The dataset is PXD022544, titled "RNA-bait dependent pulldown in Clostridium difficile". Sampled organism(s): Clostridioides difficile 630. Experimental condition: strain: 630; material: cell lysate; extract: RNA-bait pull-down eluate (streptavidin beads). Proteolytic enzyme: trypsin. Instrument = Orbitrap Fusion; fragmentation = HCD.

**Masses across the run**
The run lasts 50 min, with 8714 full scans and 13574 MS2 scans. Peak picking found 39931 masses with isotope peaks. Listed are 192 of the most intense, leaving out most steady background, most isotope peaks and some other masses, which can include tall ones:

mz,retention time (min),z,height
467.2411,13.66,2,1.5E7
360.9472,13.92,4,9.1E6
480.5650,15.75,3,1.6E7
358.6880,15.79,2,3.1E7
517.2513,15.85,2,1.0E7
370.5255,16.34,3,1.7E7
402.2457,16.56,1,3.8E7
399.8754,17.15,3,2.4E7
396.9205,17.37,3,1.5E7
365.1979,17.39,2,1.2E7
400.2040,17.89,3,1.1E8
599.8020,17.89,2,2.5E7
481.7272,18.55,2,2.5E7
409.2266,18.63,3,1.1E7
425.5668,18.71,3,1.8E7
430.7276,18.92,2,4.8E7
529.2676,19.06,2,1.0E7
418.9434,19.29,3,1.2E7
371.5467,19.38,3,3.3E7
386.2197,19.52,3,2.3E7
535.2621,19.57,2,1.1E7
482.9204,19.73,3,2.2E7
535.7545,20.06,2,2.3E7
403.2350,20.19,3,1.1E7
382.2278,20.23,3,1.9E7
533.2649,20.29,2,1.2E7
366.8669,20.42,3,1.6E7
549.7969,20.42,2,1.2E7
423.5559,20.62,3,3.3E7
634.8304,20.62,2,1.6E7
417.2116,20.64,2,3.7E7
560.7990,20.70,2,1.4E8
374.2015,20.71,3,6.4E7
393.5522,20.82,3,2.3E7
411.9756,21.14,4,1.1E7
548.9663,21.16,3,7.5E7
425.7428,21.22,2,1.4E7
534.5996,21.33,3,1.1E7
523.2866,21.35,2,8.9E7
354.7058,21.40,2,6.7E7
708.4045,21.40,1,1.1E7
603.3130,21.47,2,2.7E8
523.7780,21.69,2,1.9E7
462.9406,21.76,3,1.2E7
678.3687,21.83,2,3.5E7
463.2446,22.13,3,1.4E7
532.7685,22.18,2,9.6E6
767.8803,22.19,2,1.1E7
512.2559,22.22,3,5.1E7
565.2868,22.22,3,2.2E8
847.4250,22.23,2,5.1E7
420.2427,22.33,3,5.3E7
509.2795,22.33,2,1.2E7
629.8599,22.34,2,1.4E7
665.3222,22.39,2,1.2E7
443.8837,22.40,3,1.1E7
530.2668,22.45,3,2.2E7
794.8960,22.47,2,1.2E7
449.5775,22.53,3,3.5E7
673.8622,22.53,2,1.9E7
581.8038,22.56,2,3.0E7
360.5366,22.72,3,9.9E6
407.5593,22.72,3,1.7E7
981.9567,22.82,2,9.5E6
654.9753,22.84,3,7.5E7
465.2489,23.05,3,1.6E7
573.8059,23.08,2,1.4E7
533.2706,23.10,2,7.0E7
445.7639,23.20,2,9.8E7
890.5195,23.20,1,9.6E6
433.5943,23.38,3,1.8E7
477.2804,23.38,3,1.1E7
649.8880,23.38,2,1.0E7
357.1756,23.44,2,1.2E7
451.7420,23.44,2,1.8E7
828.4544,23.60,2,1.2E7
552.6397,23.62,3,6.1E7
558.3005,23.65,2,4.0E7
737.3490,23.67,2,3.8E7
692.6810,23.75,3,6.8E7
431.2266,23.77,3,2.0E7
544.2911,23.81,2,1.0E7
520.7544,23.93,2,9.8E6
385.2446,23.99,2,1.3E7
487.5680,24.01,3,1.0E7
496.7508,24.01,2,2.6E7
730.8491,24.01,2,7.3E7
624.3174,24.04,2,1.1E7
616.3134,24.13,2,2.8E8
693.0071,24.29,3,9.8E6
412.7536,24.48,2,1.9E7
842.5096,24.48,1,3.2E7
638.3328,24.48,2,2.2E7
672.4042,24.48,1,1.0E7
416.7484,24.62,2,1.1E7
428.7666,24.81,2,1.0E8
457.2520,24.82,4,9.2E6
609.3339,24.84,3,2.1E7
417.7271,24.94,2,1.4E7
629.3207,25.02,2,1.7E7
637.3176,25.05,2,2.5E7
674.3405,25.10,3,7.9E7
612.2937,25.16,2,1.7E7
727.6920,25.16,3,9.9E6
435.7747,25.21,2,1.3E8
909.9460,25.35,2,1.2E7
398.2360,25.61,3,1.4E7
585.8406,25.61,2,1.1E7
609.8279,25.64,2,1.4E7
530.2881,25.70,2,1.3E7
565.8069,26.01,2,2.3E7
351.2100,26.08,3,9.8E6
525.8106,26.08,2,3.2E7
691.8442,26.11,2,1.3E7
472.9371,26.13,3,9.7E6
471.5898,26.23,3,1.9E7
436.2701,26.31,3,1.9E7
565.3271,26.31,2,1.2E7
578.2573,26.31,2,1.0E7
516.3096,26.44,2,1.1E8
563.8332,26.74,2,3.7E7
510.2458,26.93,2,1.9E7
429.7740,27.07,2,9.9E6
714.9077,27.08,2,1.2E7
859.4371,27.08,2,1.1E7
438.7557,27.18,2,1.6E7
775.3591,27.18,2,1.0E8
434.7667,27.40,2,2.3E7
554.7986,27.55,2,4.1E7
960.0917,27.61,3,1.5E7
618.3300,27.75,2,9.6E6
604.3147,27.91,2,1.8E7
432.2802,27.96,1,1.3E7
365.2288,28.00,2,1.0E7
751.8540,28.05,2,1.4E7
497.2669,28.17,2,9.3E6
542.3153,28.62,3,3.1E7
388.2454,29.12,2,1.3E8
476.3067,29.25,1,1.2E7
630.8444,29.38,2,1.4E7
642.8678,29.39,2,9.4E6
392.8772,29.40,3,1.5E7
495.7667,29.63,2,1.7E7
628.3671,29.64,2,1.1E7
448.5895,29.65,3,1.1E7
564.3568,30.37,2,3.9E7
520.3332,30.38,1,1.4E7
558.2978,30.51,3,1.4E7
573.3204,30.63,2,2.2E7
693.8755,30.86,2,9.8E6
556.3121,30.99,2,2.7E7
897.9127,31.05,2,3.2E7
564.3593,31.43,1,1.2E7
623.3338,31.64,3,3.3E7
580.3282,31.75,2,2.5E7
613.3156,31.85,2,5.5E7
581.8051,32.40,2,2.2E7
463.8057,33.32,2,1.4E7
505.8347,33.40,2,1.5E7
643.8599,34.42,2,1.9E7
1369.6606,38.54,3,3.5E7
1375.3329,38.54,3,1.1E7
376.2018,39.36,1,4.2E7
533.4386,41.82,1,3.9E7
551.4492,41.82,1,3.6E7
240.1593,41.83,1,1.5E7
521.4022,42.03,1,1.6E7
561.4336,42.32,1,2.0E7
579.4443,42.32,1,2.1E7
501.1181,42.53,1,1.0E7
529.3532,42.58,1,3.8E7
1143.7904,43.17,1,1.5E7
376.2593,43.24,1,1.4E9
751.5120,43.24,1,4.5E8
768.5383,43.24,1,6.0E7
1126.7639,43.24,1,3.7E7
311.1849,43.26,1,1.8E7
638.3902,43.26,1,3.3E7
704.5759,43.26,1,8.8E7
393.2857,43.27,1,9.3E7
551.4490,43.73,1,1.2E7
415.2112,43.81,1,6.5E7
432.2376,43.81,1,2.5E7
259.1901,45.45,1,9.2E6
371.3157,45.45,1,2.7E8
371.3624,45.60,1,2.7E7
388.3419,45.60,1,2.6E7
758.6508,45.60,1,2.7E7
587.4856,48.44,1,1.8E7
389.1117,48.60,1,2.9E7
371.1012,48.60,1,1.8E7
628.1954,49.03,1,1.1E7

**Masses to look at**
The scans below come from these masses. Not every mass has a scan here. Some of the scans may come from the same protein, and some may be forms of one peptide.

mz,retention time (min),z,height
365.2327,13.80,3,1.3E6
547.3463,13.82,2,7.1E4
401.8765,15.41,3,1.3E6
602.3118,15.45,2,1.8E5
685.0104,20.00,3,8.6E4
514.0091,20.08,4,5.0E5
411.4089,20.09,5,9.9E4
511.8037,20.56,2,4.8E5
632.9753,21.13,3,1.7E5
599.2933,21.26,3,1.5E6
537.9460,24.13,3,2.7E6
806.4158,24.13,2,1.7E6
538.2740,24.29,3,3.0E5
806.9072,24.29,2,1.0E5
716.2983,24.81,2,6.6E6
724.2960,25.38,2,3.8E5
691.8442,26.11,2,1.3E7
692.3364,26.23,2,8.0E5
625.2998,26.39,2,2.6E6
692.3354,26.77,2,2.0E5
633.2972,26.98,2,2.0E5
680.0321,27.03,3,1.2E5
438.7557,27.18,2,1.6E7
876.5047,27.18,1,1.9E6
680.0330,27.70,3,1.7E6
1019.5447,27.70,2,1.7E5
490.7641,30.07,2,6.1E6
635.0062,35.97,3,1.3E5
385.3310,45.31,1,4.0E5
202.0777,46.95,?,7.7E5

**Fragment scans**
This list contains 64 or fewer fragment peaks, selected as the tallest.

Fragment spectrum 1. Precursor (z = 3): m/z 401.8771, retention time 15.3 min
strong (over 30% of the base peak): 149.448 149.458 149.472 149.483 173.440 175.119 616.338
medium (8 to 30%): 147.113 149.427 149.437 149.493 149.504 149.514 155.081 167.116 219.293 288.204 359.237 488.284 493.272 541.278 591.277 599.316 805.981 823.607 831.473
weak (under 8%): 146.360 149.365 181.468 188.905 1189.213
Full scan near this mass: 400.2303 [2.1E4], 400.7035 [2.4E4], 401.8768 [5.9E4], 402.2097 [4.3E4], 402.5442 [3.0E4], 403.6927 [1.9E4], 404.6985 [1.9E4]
Best candidate: GPAM(ox)SKQEAIR
Est. probability: 99%
Close rivals: none in contention
Peak labels: 155.081 (b2), 175.119 (y1), 288.204 (y2), 359.237 (y3), 488.284 (y4), 599.316 (y5-NH3), 616.338 (y5), 831.473 (y7)

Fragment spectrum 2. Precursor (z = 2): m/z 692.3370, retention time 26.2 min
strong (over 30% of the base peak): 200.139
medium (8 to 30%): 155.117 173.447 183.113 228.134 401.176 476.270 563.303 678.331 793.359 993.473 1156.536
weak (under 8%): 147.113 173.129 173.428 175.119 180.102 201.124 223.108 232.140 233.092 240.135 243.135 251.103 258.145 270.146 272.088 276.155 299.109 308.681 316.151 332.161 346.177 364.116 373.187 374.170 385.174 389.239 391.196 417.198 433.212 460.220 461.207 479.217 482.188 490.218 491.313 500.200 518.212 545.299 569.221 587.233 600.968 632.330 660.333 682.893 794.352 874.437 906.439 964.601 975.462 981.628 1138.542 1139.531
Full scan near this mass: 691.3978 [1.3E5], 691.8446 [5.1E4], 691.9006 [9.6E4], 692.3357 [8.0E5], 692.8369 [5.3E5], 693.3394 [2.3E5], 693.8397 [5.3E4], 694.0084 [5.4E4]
Best candidate: NIYSLDN(deam)SSIEK
Est. probability: 99%
Close rivals: none in contention
Peak labels: 147.113 (y1), 173.129 (internal-SL-CO), 183.113 (internal-SL-H2O), 200.139 (a2), 201.124 (internal-SL), 223.108 (internal-YS-CO), 228.134 (b2), 233.092 (internal-YS-H2O), 243.135 (internal-IE), 251.103 (internal-YS), 258.145 (y2-H2O), 276.155 (y2), 316.151 (internal-SLD), 373.187 (b3-H2O), 374.170 (b3-NH3), 389.239 (y3), 391.196 (b3), 417.198 (internal-SSIE), 460.220 (b4-H2O), 461.207 (b4-NH3), 476.270 (y4), 563.303 (y5), 678.331 (y6), 793.359 (y7), 906.439 (y8), 975.462 (y9-H2O), 993.473 (y9), 1156.536 (y10)

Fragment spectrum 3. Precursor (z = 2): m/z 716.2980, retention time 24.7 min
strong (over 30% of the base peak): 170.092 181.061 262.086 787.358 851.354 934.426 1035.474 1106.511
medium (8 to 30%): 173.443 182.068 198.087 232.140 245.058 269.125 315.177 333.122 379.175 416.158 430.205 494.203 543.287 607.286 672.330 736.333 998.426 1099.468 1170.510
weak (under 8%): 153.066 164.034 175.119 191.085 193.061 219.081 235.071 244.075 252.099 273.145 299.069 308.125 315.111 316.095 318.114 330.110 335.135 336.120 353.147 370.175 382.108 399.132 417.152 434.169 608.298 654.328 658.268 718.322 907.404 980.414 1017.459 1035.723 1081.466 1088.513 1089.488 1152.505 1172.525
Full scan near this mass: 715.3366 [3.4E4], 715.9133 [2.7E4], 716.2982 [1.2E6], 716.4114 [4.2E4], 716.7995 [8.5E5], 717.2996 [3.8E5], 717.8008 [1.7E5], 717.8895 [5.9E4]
Best candidate: NM(ox)ATFDEIDM(ox)GR
Est. probability: 99%
Close rivals: none in contention
Peak labels: 175.119 (y1), 191.085 (internal-M(ox)A-CO), 198.087 (b2-CH4SO), 219.081 (internal-M(ox)A), 232.140 (y2), 244.075 (b2-H2O), 245.058 (b2-NH3), 262.086 (b2), 269.125 (b3-CH4SO), 315.111 (b3-H2O), 315.177 (y3-CH4SO), 316.095 (b3-NH3), 333.122 (b3), 379.175 (y3), 416.158 (b4-H2O), 430.205 (y4-CH4SO), 434.169 (b4), 494.203 (y4), 543.287 (y5-CH4SO), 607.286 (y5), 672.330 (y6-CH4SO), 718.322 (y6-H2O), 736.333 (y6), 787.358 (y7-CH4SO), 851.354 (y7), 934.426 (y8-CH4SO), 980.414 (y8-H2O), 998.426 (y8), 1035.474 (y9-CH4SO), 1081.466 (y9-H2O), 1099.468 (y9), 1106.511 (y10-CH4SO), 1152.505 (y10-H2O), 1170.510 (y10)

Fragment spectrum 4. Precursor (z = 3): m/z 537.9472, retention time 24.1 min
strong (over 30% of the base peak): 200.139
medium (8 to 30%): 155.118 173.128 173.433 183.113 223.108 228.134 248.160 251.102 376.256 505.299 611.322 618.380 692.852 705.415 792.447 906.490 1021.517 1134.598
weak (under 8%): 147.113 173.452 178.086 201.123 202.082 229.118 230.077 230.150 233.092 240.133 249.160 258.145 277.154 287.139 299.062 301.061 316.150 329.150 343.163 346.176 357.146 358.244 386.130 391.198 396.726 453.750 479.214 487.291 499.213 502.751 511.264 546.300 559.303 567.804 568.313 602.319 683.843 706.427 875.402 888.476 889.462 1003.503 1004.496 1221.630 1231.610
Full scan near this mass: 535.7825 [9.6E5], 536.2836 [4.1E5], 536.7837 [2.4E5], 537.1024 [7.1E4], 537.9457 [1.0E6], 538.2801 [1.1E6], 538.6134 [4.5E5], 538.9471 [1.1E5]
Against scan 2, this peptide measures about 228.16 Da heavier. Shared peaks include that scan's b2, b3 and y1. Moved by the same mass: that scan's y6 to 906.490 (y8 here), y7 to 1021.517 (y9 here), y8 to 1134.598 (y10 here), y9 to 1221.630 (y11 here).
Best candidate: NIYSLDNSSIEKTK
Est. probability: 99%
Close rivals: none in contention
Peak labels: 147.113 (y1), 173.128 (internal-SL-CO), 183.113 (internal-SL-H2O), 200.139 (a2), 201.123 (internal-SL), 202.082 (internal-NS), 223.108 (internal-YS-CO), 228.134 (b2), 229.118 (internal-LD), 230.077 (internal-DN), 230.150 (y2-H2O), 233.092 (internal-YS-H2O), 240.133 (internal-EK-H2O), 248.160 (y2), 249.160 (internal-IY-CO), 251.102 (internal-YS), 258.145 (internal-EK), 277.154 (internal-IY), 316.150 (internal-SLD), 343.163 (internal-LDN), 358.244 (y3-H2O), 376.256 (y3), 391.198 (b3), 396.726 (y7 2+), 453.750 (y8 2+), 479.214 (internal-YSLD), 487.291 (y4-H2O), 502.751 (y9-NH3 2+), 505.299 (y4), 511.264 (y9 2+), 567.804 (y10 2+), 602.319 (y11-H2O 2+), 611.322 (y11 2+), 618.380 (y5), 683.843 (y12-H2O 2+), 692.852 (y12 2+), 705.415 (y6), 792.447 (y7), 888.476 (y8-H2O), 889.462 (y8-NH3), 906.490 (y8), 1003.503 (y9-H2O), 1004.496 (y9-NH3), 1021.517 (y9), 1134.598 (y10), 1221.630 (y11)

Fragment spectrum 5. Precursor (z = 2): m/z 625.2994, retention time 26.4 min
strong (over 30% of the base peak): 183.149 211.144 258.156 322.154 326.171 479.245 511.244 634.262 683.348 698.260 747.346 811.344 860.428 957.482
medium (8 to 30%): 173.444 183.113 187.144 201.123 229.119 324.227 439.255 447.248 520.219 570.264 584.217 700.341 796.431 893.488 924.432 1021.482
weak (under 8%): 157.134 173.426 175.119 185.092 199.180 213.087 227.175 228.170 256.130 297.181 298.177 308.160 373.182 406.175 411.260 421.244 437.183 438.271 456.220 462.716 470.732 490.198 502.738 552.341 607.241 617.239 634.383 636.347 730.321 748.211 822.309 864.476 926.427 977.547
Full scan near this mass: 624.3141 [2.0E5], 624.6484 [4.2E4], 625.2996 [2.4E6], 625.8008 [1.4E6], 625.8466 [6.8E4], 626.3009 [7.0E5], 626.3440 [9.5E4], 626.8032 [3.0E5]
Best candidate: LDPLLNM(ox)DM(ox)R
Est. probability: 99%
Close rivals: none in contention
Peak labels: 175.119 (y1), 201.123 (a2), 229.119 (b2), 258.156 (y2-CH4SO), 298.177 (a3), 308.160 (b3-H2O), 322.154 (y2), 324.227 (internal-PLL), 326.171 (b3), 373.182 (y3-CH4SO), 406.175 (y6 2+), 411.260 (a4), 421.244 (b4-H2O), 437.183 (y3), 438.271 (internal-PLLN), 439.255 (b4), 462.716 (y7 2+), 479.245 (y8-CH4SO 2+), 490.198 (internal-LNM(ox)D), 511.244 (y8 2+), 520.219 (y4-CH4SO), 552.341 (b5), 584.217 (y4), 634.262 (y5-CH4SO), 698.260 (y5), 747.346 (y6-CH4SO), 811.344 (y6), 860.428 (y7-CH4SO), 924.432 (y7), 957.482 (y8-CH4SO), 1021.482 (y8)

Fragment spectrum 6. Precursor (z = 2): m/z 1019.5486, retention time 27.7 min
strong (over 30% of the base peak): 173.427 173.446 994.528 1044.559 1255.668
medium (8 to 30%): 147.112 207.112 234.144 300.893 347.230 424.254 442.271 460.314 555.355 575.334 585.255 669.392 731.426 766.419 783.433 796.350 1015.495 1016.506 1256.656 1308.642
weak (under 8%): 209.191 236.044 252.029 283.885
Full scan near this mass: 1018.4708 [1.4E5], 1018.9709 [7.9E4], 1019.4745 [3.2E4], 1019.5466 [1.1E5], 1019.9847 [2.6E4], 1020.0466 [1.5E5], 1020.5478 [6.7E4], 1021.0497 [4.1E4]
Best candidate: KAIEINNPNPTDGVDILSK
Est. probability: 99%
Close rivals: none in contention
Peak labels: 147.112 (y1), 234.144 (y2), 347.230 (y3), 424.254 (b4-H2O), 442.271 (b4), 460.314 (y4), 555.355 (b5), 575.334 (y5), 585.255 (internal-PTDGVD), 669.392 (b6), 731.426 (y7), 766.419 (b7-NH3), 783.433 (b7), 994.528 (b9), 1044.559 (y10), 1255.668 (y12)

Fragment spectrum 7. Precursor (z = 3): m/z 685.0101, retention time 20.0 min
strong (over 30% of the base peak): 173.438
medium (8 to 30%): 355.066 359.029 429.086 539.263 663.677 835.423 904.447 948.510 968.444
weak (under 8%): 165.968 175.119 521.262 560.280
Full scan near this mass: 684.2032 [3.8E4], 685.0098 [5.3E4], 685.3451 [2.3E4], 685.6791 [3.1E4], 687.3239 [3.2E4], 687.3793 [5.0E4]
Best candidate: TREYM(ox)IASHLSAESGTKR
Est. probability: 60%
Close rivals: anything else - 40%
Peak labels: 175.119 (y1), 663.677 (precursor-CH4SO 3+), 835.423 (y8), 904.447 (b8-CH4SO), 948.510 (y9), 968.444 (b8)

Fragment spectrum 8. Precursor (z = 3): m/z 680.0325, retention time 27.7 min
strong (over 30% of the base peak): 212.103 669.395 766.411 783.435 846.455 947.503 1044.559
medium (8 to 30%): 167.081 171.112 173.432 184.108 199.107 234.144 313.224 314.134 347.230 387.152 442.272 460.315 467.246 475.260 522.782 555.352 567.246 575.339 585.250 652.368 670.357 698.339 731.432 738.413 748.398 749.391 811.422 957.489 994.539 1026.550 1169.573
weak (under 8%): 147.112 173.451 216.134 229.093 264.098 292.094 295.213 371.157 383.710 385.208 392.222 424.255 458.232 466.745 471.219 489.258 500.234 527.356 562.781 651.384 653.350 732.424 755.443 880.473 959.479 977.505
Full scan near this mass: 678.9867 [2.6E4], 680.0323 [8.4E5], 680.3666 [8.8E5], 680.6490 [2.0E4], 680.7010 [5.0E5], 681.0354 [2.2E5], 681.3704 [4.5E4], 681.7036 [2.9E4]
The same neutral mass as scan 6, in a different charge state and at about the same time. The peaks in common include that scan's b9, y1, y2, y3, y4, y5, y7 and y10.
Best candidate: KAIEINNPNPTDGVDILSK
Est. probability: 99%
Close rivals: none in contention
Peak labels: 147.112 (y1), 171.112 (internal-PT-CO), 184.108 (internal-NP-CO), 199.107 (internal-PT), 212.103 (internal-NP), 216.134 (y2-H2O), 229.093 (internal-NN), 234.144 (y2), 295.213 (b3-H2O), 313.224 (b3), 314.134 (internal-PTD), 347.230 (y3), 371.157 (internal-PTDG), 383.710 (b7-NH3 2+), 385.208 (internal-GVDI), 387.152 (internal-DGVD), 392.222 (b7 2+), 424.255 (b4-H2O), 442.272 (b4), 460.315 (y4), 471.219 (internal-EINN), 489.258 (b9-NH3 2+), 522.782 (y10 2+), 527.356 (a5), 555.352 (b5), 575.339 (y5), 585.250 (internal-PTDGVD), 651.384 (b6-H2O), 652.368 (b6-NH3), 669.395 (b6), 731.432 (y7), 755.443 (a7), 766.411 (b7-NH3), 783.435 (b7), 846.455 (y8), 947.503 (y9), 977.505 (b9-NH3), 994.539 (b9), 1026.550 (y10-H2O), 1044.559 (y10)

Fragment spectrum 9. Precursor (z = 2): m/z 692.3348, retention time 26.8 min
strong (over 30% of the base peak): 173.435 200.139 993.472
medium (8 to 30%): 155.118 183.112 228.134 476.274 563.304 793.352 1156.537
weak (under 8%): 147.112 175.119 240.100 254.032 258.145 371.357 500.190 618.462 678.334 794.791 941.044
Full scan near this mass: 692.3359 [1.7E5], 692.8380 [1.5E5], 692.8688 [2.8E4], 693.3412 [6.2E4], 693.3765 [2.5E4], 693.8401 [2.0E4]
The same precursor as scan 2. Shared peaks include that scan's b2, y1, y4, y5, y6, y7, y9 and y10.
Best candidate: NIYSLDN(deam)SSIEK
Est. probability: 98%
Close rivals: none in contention
Peak labels: 147.112 (y1), 200.139 (a2), 228.134 (b2), 258.145 (y2-H2O), 476.274 (y4), 563.304 (y5), 678.334 (y6), 793.352 (y7), 993.472 (y9), 1156.537 (y10)

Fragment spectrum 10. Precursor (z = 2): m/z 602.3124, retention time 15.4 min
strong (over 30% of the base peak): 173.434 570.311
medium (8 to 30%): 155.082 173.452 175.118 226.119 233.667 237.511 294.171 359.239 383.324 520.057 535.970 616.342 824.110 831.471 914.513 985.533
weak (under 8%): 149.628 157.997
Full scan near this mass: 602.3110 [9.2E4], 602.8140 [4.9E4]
The same neutral mass as scan 1, at another charge and at about the same time. Shared peaks include scan 1's b2, y1, y3, y5 and y7.
Best candidate: GPAM(ox)SKQEAIR
Est. probability: 99%
Close rivals: none in contention
Peak labels: 155.082 (b2), 175.118 (y1), 226.119 (b3), 359.239 (y3), 570.311 (precursor-CH4SO 2+), 616.342 (y5), 831.471 (y7)

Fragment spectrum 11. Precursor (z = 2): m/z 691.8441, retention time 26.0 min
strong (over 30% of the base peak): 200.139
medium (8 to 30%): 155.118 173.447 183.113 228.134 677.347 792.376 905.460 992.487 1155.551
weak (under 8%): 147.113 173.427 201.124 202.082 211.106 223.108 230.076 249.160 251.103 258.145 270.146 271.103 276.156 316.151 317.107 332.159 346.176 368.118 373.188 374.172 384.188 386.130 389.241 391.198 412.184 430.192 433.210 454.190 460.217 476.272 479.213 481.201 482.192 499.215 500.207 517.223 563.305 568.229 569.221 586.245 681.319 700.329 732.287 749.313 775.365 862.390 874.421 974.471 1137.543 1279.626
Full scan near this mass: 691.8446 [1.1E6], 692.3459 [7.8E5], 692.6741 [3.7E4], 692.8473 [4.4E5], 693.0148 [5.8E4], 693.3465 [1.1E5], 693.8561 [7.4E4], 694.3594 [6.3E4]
Relative to scan 9, this peptide measures about 0.98 Da lighter. Shared peaks include scan 9's b2, y1, y4 and y5. Moved by the same mass: that scan's y6 to 677.347, y7 to 792.376, y9 to 992.487, y10 to 1155.551.
Best candidate: NIYSLDNSSIEK
Est. probability: 99%
Close rivals: none in contention
Peak labels: 147.113 (y1), 183.113 (internal-SL-H2O), 200.139 (a2), 201.124 (internal-SL), 202.082 (internal-NS), 211.106 (b2-NH3), 223.108 (internal-YS-CO), 228.134 (b2), 230.076 (internal-DN), 251.103 (internal-YS), 258.145 (y2-H2O), 276.156 (y2), 316.151 (internal-SLD), 317.107 (internal-DNS), 373.188 (b3-H2O), 374.172 (b3-NH3), 389.241 (y3), 391.198 (b3), 430.192 (internal-SLDN), 460.217 (b4-H2O), 476.272 (y4), 479.213 (internal-YSLD), 563.305 (y5), 677.347 (y6), 792.376 (y7), 905.460 (y8), 974.471 (y9-H2O), 992.487 (y9), 1137.543 (y10-H2O), 1155.551 (y10)

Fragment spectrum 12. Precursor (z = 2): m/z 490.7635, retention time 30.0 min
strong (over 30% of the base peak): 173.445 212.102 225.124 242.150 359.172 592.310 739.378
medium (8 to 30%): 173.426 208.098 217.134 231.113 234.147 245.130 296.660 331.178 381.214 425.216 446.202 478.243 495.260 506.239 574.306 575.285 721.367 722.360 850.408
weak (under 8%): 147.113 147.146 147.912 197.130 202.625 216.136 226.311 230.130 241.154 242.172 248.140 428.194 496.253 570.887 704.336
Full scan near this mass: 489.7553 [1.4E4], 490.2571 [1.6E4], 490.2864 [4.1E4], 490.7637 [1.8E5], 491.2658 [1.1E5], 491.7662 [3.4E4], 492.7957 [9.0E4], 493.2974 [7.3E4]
Best candidate: LQFPNFSK
Est. probability: 99%
Close rivals: none in contention
Peak labels: 147.113 (y1), 212.102 (internal-PN), 216.136 (y2-H2O), 217.134 (internal-FP-CO), 225.124 (b2-NH3), 234.147 (y2), 242.150 (b2), 245.130 (internal-FP), 296.660 (y5 2+), 359.172 (internal-FPN), 381.214 (y3), 425.216 (y7-H2O 2+), 446.202 (internal-PNFS), 495.260 (y4), 506.239 (internal-FPNF), 574.306 (y5-H2O), 575.285 (y5-NH3), 592.310 (y5), 721.367 (y6-H2O), 722.360 (y6-NH3), 739.378 (y6), 850.408 (y7-NH3)

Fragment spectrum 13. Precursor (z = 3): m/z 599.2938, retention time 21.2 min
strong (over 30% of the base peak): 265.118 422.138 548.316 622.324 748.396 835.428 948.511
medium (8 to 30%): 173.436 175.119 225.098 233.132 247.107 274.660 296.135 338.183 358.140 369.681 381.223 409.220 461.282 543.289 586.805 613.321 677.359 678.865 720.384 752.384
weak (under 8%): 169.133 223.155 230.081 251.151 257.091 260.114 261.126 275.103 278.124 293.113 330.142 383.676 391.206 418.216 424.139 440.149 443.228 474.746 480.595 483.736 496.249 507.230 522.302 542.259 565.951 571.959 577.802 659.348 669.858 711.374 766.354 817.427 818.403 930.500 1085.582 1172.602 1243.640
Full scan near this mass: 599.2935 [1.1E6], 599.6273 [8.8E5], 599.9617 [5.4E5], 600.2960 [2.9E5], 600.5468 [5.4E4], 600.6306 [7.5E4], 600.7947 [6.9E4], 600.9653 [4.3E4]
Best candidate: EYM(ox)IASHLSAESGTKR
Est. probability: 99%
Close rivals: none in contention
Peak labels: 175.119 (y1), 223.155 (internal-HL-CO), 225.098 (internal-SH), 233.132 (internal-M(ox)I-CO), 251.151 (internal-HL), 261.126 (internal-M(ox)I), 265.118 (a2), 274.660 (y5 2+), 275.103 (b2-H2O), 278.124 (internal-ASH-H2O), 293.113 (b2), 296.135 (internal-ASH), 338.183 (internal-SHL), 409.220 (internal-IASH), 418.216 (y8 2+), 422.138 (b3-H2O), 440.149 (b3), 461.282 (y4), 543.289 (y10 2+), 548.316 (y5), 577.802 (y11-H2O 2+), 586.805 (y11 2+), 613.321 (y12-H2O 2+), 622.324 (y12 2+), 659.348 (y6-H2O), 669.858 (y13-H2O 2+), 677.359 (y6), 678.865 (y13 2+), 720.384 (y14-CH4SO 2+), 748.396 (y7), 752.384 (y14 2+), 818.403 (y8-NH3), 835.428 (y8), 930.500 (y9-H2O), 948.511 (y9), 1172.602 (y11), 1243.640 (y12)

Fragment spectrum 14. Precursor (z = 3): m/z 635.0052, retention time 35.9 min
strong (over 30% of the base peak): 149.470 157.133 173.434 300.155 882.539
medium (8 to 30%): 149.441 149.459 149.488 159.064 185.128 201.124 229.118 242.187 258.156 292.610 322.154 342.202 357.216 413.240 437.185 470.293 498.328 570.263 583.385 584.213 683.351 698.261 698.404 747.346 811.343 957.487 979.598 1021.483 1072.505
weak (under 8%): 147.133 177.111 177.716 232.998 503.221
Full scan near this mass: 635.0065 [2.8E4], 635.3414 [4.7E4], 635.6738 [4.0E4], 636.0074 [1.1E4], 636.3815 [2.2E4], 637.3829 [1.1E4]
Against scan 5, the neutral mass is about 653.41 Da heavier. Recurring here: that scan's y2, y3, y4, y5, y6 and y8. Shifted by that mass: that scan's b2 to 882.539 (b8 here), b3 to 979.598 (b9 here).
Best candidate: ALDILKLDPLLNM(ox)DM(ox)R
Est. probability: 99%
Close rivals: none in contention
Peak labels: 157.133 (a2), 185.128 (b2), 258.156 (y2-CH4SO), 292.610 (y4 2+), 300.155 (b3), 322.154 (y2), 342.202 (internal-LDI), 357.216 (internal-KLD), 413.240 (b4), 437.185 (y3), 584.213 (y4), 698.261 (y5), 747.346 (y6-CH4SO), 811.343 (y6), 882.539 (b8), 957.487 (y8-CH4SO), 979.598 (b9), 1021.483 (y8), 1072.505 (y9-CH4SO)

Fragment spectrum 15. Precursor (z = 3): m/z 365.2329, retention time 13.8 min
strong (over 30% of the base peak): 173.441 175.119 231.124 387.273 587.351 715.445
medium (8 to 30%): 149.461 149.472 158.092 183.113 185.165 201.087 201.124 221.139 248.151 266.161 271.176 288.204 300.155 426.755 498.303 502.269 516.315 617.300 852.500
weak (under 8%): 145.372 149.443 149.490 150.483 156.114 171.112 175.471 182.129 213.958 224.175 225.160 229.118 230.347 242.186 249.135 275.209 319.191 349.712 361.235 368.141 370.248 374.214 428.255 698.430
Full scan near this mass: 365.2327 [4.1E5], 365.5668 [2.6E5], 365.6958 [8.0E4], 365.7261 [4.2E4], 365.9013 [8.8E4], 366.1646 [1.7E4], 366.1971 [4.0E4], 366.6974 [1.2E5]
Best candidate: LKHKAEVIR
Est. probability: 99%
Close rivals: none in contention
Peak labels: 158.092 (y1-NH3), 175.119 (y1), 201.087 (internal-AE), 201.124 (internal-EV-CO), 224.175 (b2-H2O), 225.160 (b2-NH3), 229.118 (internal-EV), 242.186 (b2), 266.161 (internal-KH), 271.176 (y2-NH3), 288.204 (y2), 300.155 (internal-AEV), 349.712 (y6-NH3 2+), 361.235 (b3-H2O), 370.248 (y3-NH3), 387.273 (y3), 426.755 (y7 2+), 498.303 (y4-H2O), 516.315 (y4), 587.351 (y5), 715.445 (y6), 852.500 (y7)

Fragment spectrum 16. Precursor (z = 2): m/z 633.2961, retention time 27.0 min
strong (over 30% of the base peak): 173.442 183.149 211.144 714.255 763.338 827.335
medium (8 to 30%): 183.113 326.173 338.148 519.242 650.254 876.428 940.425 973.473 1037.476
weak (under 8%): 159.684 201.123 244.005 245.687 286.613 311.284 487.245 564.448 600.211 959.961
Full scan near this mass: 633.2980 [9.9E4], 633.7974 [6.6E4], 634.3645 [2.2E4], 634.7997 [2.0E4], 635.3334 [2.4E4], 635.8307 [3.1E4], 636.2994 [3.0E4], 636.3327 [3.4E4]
Against scan 5, the neutral mass is about 15.99 Da heavier. The peaks in common include scan 5's b3. Moved by the same mass: scan 5's y2 to 338.148, y4 to 600.211, y5 to 714.255, y6 to 827.335, y7 to 940.425.
Best candidate: LDPLLNM(ox)DM(diox)R
Est. probability: 90%
Close rivals: none in contention
Peak labels: 201.123 (a2), 326.173 (b3), 338.148 (y2), 487.245 (y8-CH4SO 2+), 519.242 (y8 2+), 600.211 (y4), 650.254 (y5-CH4SO), 714.255 (y5), 763.338 (y6-CH4SO), 827.335 (y6), 876.428 (y7-CH4SO), 940.425 (y7), 973.473 (y8-CH4SO), 1037.476 (y8)

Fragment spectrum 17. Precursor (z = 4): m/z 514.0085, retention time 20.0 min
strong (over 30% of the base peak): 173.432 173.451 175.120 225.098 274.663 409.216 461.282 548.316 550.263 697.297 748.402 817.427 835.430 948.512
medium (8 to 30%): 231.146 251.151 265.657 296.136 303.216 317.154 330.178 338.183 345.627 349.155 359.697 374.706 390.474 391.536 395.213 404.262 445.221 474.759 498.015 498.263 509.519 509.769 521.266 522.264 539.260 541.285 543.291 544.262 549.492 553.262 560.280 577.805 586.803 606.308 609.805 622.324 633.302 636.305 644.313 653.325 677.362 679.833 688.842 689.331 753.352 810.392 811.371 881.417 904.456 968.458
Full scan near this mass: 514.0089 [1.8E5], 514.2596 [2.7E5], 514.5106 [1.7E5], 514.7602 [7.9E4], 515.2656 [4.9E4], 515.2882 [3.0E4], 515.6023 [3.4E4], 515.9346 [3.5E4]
Compared with scan 13, the neutral mass is about 257.15 Da heavier. Shared peaks include that scan's y5 2+, y6, y7, y8, y9, y10 2+, y11 2+ and y12 2+. Moved by the same mass: scan 13's b2 to 550.263 (b4 here), b3 to 697.297 (b5 here).
Best candidate: TREYM(ox)IASHLSAESGTKR
Est. probability: 99%
Close rivals: none in contention
Peak labels: 175.120 (y1), 225.098 (internal-SH), 231.146 (y4 2+), 251.151 (internal-HL), 265.657 (y5-H2O 2+), 274.663 (y5 2+), 296.136 (internal-ASH), 303.216 (y2), 330.178 (y6-H2O 2+), 338.183 (internal-SHL), 349.155 (b5 2+), 374.706 (y7 2+), 391.536 (y11 3+), 404.262 (y3), 409.216 (y8-H2O 2+), 461.282 (y4), 474.759 (y9 2+), 543.291 (y10 2+), 544.262 (b9-H2O 2+), 548.316 (y5), 550.263 (b4), 553.262 (b9 2+), 577.805 (y11-H2O 2+), 586.803 (y11 2+), 609.805 (b10 2+), 622.324 (y12 2+), 633.302 (b5-CH4SO), 644.313 (b11-H2O 2+), 653.325 (b11 2+), 677.362 (y6), 679.833 (b12-H2O 2+), 688.842 (b12 2+), 697.297 (b5), 748.402 (y7), 753.352 (b13 2+), 810.392 (b6), 817.427 (y8-H2O), 835.430 (y8), 881.417 (b7), 904.456 (b8-CH4SO), 948.512 (y9), 968.458 (b8)

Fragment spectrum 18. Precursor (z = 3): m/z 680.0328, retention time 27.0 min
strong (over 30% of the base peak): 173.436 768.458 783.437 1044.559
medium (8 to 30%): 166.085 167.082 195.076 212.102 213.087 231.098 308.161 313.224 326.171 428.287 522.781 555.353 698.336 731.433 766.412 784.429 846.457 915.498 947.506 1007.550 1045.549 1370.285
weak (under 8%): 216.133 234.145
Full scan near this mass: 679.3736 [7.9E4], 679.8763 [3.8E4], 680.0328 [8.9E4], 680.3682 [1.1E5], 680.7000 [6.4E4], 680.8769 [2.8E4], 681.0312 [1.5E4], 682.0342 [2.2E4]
Same precursor as scan 8. Shared peaks include that scan's b5, b7, y2, y7, y8, y9, y10 and y10 2+.
Best candidate: KAIEINNPNPTDGVDILSK
Est. probability: 90%
Close rivals: none in contention
Peak labels: 216.133 (y2-H2O), 234.145 (y2), 313.224 (b3), 522.781 (y10 2+), 555.353 (b5), 731.433 (y7), 766.412 (b7-NH3), 783.437 (b7), 846.457 (y8), 947.506 (y9), 1044.559 (y10)

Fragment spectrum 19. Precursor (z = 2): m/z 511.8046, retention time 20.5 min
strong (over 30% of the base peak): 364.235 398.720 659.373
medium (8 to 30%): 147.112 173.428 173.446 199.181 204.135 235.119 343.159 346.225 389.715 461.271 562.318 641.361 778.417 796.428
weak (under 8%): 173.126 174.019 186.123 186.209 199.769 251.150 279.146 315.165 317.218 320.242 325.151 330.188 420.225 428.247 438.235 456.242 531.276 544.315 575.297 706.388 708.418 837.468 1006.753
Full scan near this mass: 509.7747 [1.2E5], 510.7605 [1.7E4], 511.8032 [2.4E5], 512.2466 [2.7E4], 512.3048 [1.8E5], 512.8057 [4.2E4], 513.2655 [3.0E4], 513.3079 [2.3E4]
Best candidate: LIHPTGSLGK
Est. probability: 99%
Close rivals: none in contention
Peak labels: 147.112 (y1), 186.123 (y2-H2O), 199.181 (a2), 204.135 (y2), 235.119 (internal-HP), 251.150 (internal-IH), 315.165 (internal-GSLG), 317.218 (y3), 330.188 (y7 2+), 343.159 (internal-PTGS), 346.225 (b3-H2O), 364.235 (b3), 389.715 (y8-H2O 2+), 398.720 (y8 2+), 456.242 (internal-PTGSL), 461.271 (y5), 562.318 (y6), 641.361 (y7-H2O), 659.373 (y7), 706.388 (b7), 778.417 (y8-H2O), 796.428 (y8)

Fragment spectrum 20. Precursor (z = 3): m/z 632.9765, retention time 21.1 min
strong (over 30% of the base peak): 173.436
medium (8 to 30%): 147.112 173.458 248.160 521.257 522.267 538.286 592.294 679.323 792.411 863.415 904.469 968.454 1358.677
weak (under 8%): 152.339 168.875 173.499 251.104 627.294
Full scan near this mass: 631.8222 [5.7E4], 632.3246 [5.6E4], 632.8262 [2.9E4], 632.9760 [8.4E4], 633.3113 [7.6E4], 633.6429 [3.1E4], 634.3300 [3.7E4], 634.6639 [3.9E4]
Relative to scan 17, the neutral mass is about 156.10 Da lighter. Recurring here: that scan's b8. Moved by the same mass: that scan's y3 to 248.160 (y2 here), y6 to 521.257 (y5 here), y7 to 592.294 (y6 here), y8 to 679.323 (y7 here), y9 to 792.411 (y8 here).
Best candidate: TREYM(ox)IASHLSAESGTK
Est. probability: 90%
Close rivals: none in contention
Peak labels: 147.112 (y1), 248.160 (y2), 521.257 (y5), 592.294 (y6), 627.294 (precursor-NH3 3+), 679.323 (y7), 792.411 (y8), 863.415 (b7-H2O), 968.454 (b8)

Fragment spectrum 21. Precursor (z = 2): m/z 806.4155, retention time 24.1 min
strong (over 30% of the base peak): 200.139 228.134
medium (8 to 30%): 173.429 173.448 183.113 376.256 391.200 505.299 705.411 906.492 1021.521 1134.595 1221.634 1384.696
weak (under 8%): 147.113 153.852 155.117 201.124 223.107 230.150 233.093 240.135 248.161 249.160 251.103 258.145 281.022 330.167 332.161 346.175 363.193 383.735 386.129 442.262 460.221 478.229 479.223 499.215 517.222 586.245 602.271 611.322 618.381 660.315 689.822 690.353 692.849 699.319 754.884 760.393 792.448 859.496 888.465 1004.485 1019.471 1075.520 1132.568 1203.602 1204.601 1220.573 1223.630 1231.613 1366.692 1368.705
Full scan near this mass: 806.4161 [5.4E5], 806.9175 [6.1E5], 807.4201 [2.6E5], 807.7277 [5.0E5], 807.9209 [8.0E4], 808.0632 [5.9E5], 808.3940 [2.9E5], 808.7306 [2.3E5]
The same neutral mass as scan 4, in a different charge state and at about the same time. Shared peaks include scan 4's y6, y7, y8, y9, y10, y11, y11 2+ and y12 2+.
Best candidate: NIYSLDNSSIEKTK
Est. probability: 99%
Close rivals: none in contention
Peak labels: 147.113 (y1), 183.113 (internal-SL-H2O), 200.139 (a2), 201.124 (internal-SL), 223.107 (internal-YS-CO), 228.134 (b2), 230.150 (y2-H2O), 233.093 (internal-YS-H2O), 240.135 (internal-EK-H2O), 248.161 (y2), 251.103 (internal-YS), 258.145 (internal-EK), 330.167 (internal-SIE), 376.256 (y3), 391.200 (b3), 460.221 (b4-H2O), 478.229 (b4), 505.299 (y4), 611.322 (y11 2+), 618.381 (y5), 692.849 (y12 2+), 705.411 (y6), 792.448 (y7), 906.492 (y8), 1004.485 (y9-NH3), 1021.521 (y9), 1134.595 (y10), 1204.601 (y11-NH3), 1221.634 (y11), 1366.692 (y12-H2O), 1384.696 (y12)

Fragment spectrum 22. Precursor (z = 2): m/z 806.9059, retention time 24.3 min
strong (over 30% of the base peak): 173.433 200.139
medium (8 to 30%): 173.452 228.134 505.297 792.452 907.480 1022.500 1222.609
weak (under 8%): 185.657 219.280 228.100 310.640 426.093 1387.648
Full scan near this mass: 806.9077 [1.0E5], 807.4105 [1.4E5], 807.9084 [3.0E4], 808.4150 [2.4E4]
Against scan 4, the neutral mass is about 0.98 Da heavier. Recurring here: scan 4's b2, y4 and y7. Shifted by that mass: scan 4's y8 to 907.480, y9 to 1022.500, y11 to 1222.609.
Best candidate: NIYSLDN(deam)SSIEKTK
Est. probability: 90%
Close rivals: none in contention
Peak labels: 200.139 (a2), 228.134 (b2), 505.297 (y4), 792.452 (y7), 907.480 (y8), 1022.500 (y9), 1222.609 (y11)

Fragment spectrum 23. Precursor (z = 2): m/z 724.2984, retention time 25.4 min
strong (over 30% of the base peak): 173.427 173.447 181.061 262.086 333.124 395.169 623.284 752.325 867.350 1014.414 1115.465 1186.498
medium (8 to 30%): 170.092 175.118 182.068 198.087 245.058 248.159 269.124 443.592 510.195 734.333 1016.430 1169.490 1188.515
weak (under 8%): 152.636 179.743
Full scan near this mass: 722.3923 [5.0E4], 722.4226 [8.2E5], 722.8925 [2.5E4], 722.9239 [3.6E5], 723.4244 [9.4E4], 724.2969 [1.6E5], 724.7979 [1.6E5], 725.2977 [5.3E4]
Against scan 3, this peptide measures about 16.00 Da heavier. Recurring here: that scan's b2, b3 and y1. Moved by the same mass: that scan's y3 to 395.169, y4 to 510.195, y5 to 623.284, y6 to 752.325, y7 to 867.350.
Best candidate: NM(ox)ATFDEIDM(diox)GR
Est. probability: 85%
Close rivals: anything else - 15%
Peak labels: 175.118 (y1), 198.087 (b2-CH4SO), 245.058 (b2-NH3), 262.086 (b2), 269.124 (b3-CH4SO), 333.124 (b3), 395.169 (y3), 510.195 (y4), 623.284 (y5), 752.325 (y6), 867.350 (y7), 1014.414 (y8), 1115.465 (y9), 1169.490 (y10-NH3), 1186.498 (y10)

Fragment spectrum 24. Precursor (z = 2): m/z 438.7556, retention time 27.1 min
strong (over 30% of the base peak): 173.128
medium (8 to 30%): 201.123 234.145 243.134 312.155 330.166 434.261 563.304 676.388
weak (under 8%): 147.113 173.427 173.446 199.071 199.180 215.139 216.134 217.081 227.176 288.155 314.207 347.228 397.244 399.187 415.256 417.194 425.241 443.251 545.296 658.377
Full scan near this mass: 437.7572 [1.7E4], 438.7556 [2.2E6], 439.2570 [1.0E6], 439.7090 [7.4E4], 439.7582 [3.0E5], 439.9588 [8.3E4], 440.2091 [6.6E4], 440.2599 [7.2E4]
Best candidate: SLLESISK
Est. probability: 99%
Close rivals: none in contention
Peak labels: 147.113 (y1), 173.128 (a2), 199.071 (internal-ES-H2O), 199.180 (internal-LL-CO), 201.123 (b2), 215.139 (internal-LE-CO), 216.134 (y2-H2O), 217.081 (internal-ES), 227.176 (internal-LL), 234.145 (y2), 243.134 (internal-LE), 288.155 (internal-SIS), 312.155 (internal-LES-H2O), 314.207 (b3), 330.166 (internal-LES), 347.228 (y3), 415.256 (a4), 425.241 (b4-H2O), 434.261 (y4), 443.251 (b4), 545.296 (y5-H2O), 563.304 (y5), 658.377 (y6-H2O), 676.388 (y6)

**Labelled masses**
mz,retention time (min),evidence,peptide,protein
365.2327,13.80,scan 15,LKHKAEVIR,cobT
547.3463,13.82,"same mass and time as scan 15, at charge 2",LKHKAEVIR,cobT
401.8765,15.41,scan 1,GPAM(ox)SKQEAIR,cobT
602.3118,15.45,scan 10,GPAM(ox)SKQEAIR,cobT
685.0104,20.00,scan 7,TREYM(ox)IASHLSAESGTKR (uncertain),"cobT, if the peptide is right"
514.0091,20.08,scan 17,TREYM(ox)IASHLSAESGTKR,cobT
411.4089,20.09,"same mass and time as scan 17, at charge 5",TREYM(ox)IASHLSAESGTKR,cobT
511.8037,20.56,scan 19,LIHPTGSLGK,cobT
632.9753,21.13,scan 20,TREYM(ox)IASHLSAESGTK,cobT
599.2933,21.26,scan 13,EYM(ox)IASHLSAESGTKR,cobT
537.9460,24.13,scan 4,NIYSLDNSSIEKTK,cobT
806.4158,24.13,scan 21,NIYSLDNSSIEKTK,cobT
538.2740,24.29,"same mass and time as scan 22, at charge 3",NIYSLDN(deam)SSIEKTK,cobT
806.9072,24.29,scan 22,NIYSLDN(deam)SSIEKTK,cobT
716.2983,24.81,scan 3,NM(ox)ATFDEIDM(ox)GR,cobT
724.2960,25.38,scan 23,NM(ox)ATFDEIDM(diox)GR,cobT
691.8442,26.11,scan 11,NIYSLDNSSIEK,cobT
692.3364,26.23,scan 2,NIYSLDN(deam)SSIEK,cobT
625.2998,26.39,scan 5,LDPLLNM(ox)DM(ox)R,cobT
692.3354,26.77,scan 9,NIYSLDN(deam)SSIEK,cobT
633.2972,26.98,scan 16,LDPLLNM(ox)DM(diox)R,cobT
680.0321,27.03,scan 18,KAIEINNPNPTDGVDILSK,cobT
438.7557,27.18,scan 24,SLLESISK,cobT
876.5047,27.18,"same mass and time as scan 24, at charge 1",SLLESISK,cobT
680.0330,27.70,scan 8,KAIEINNPNPTDGVDILSK,cobT
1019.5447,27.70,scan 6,KAIEINNPNPTDGVDILSK,cobT
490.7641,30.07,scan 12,LQFPNFSK,cobT
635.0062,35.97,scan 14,ALDILKLDPLLNM(ox)DM(ox)R,cobT
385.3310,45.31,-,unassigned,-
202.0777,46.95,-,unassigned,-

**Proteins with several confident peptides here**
- Scans 1, 2, 3, 4, 5, 6, 8, 9, 10, 11, 12, 13, 14, 15, 16, 17, 18, 19, 20, 21, 22, 23 and 24: 14 peptides of Nicotinate-nucleotide--dimethylbenzimidazole phosphoribosyltransferase (cobT, Q180T6). These scans cover residues 2-23, 29-38, 86-93, 140-150, 210-237, 281-314 and 337-348 of its 348 residues. Scan 7 may belong here too.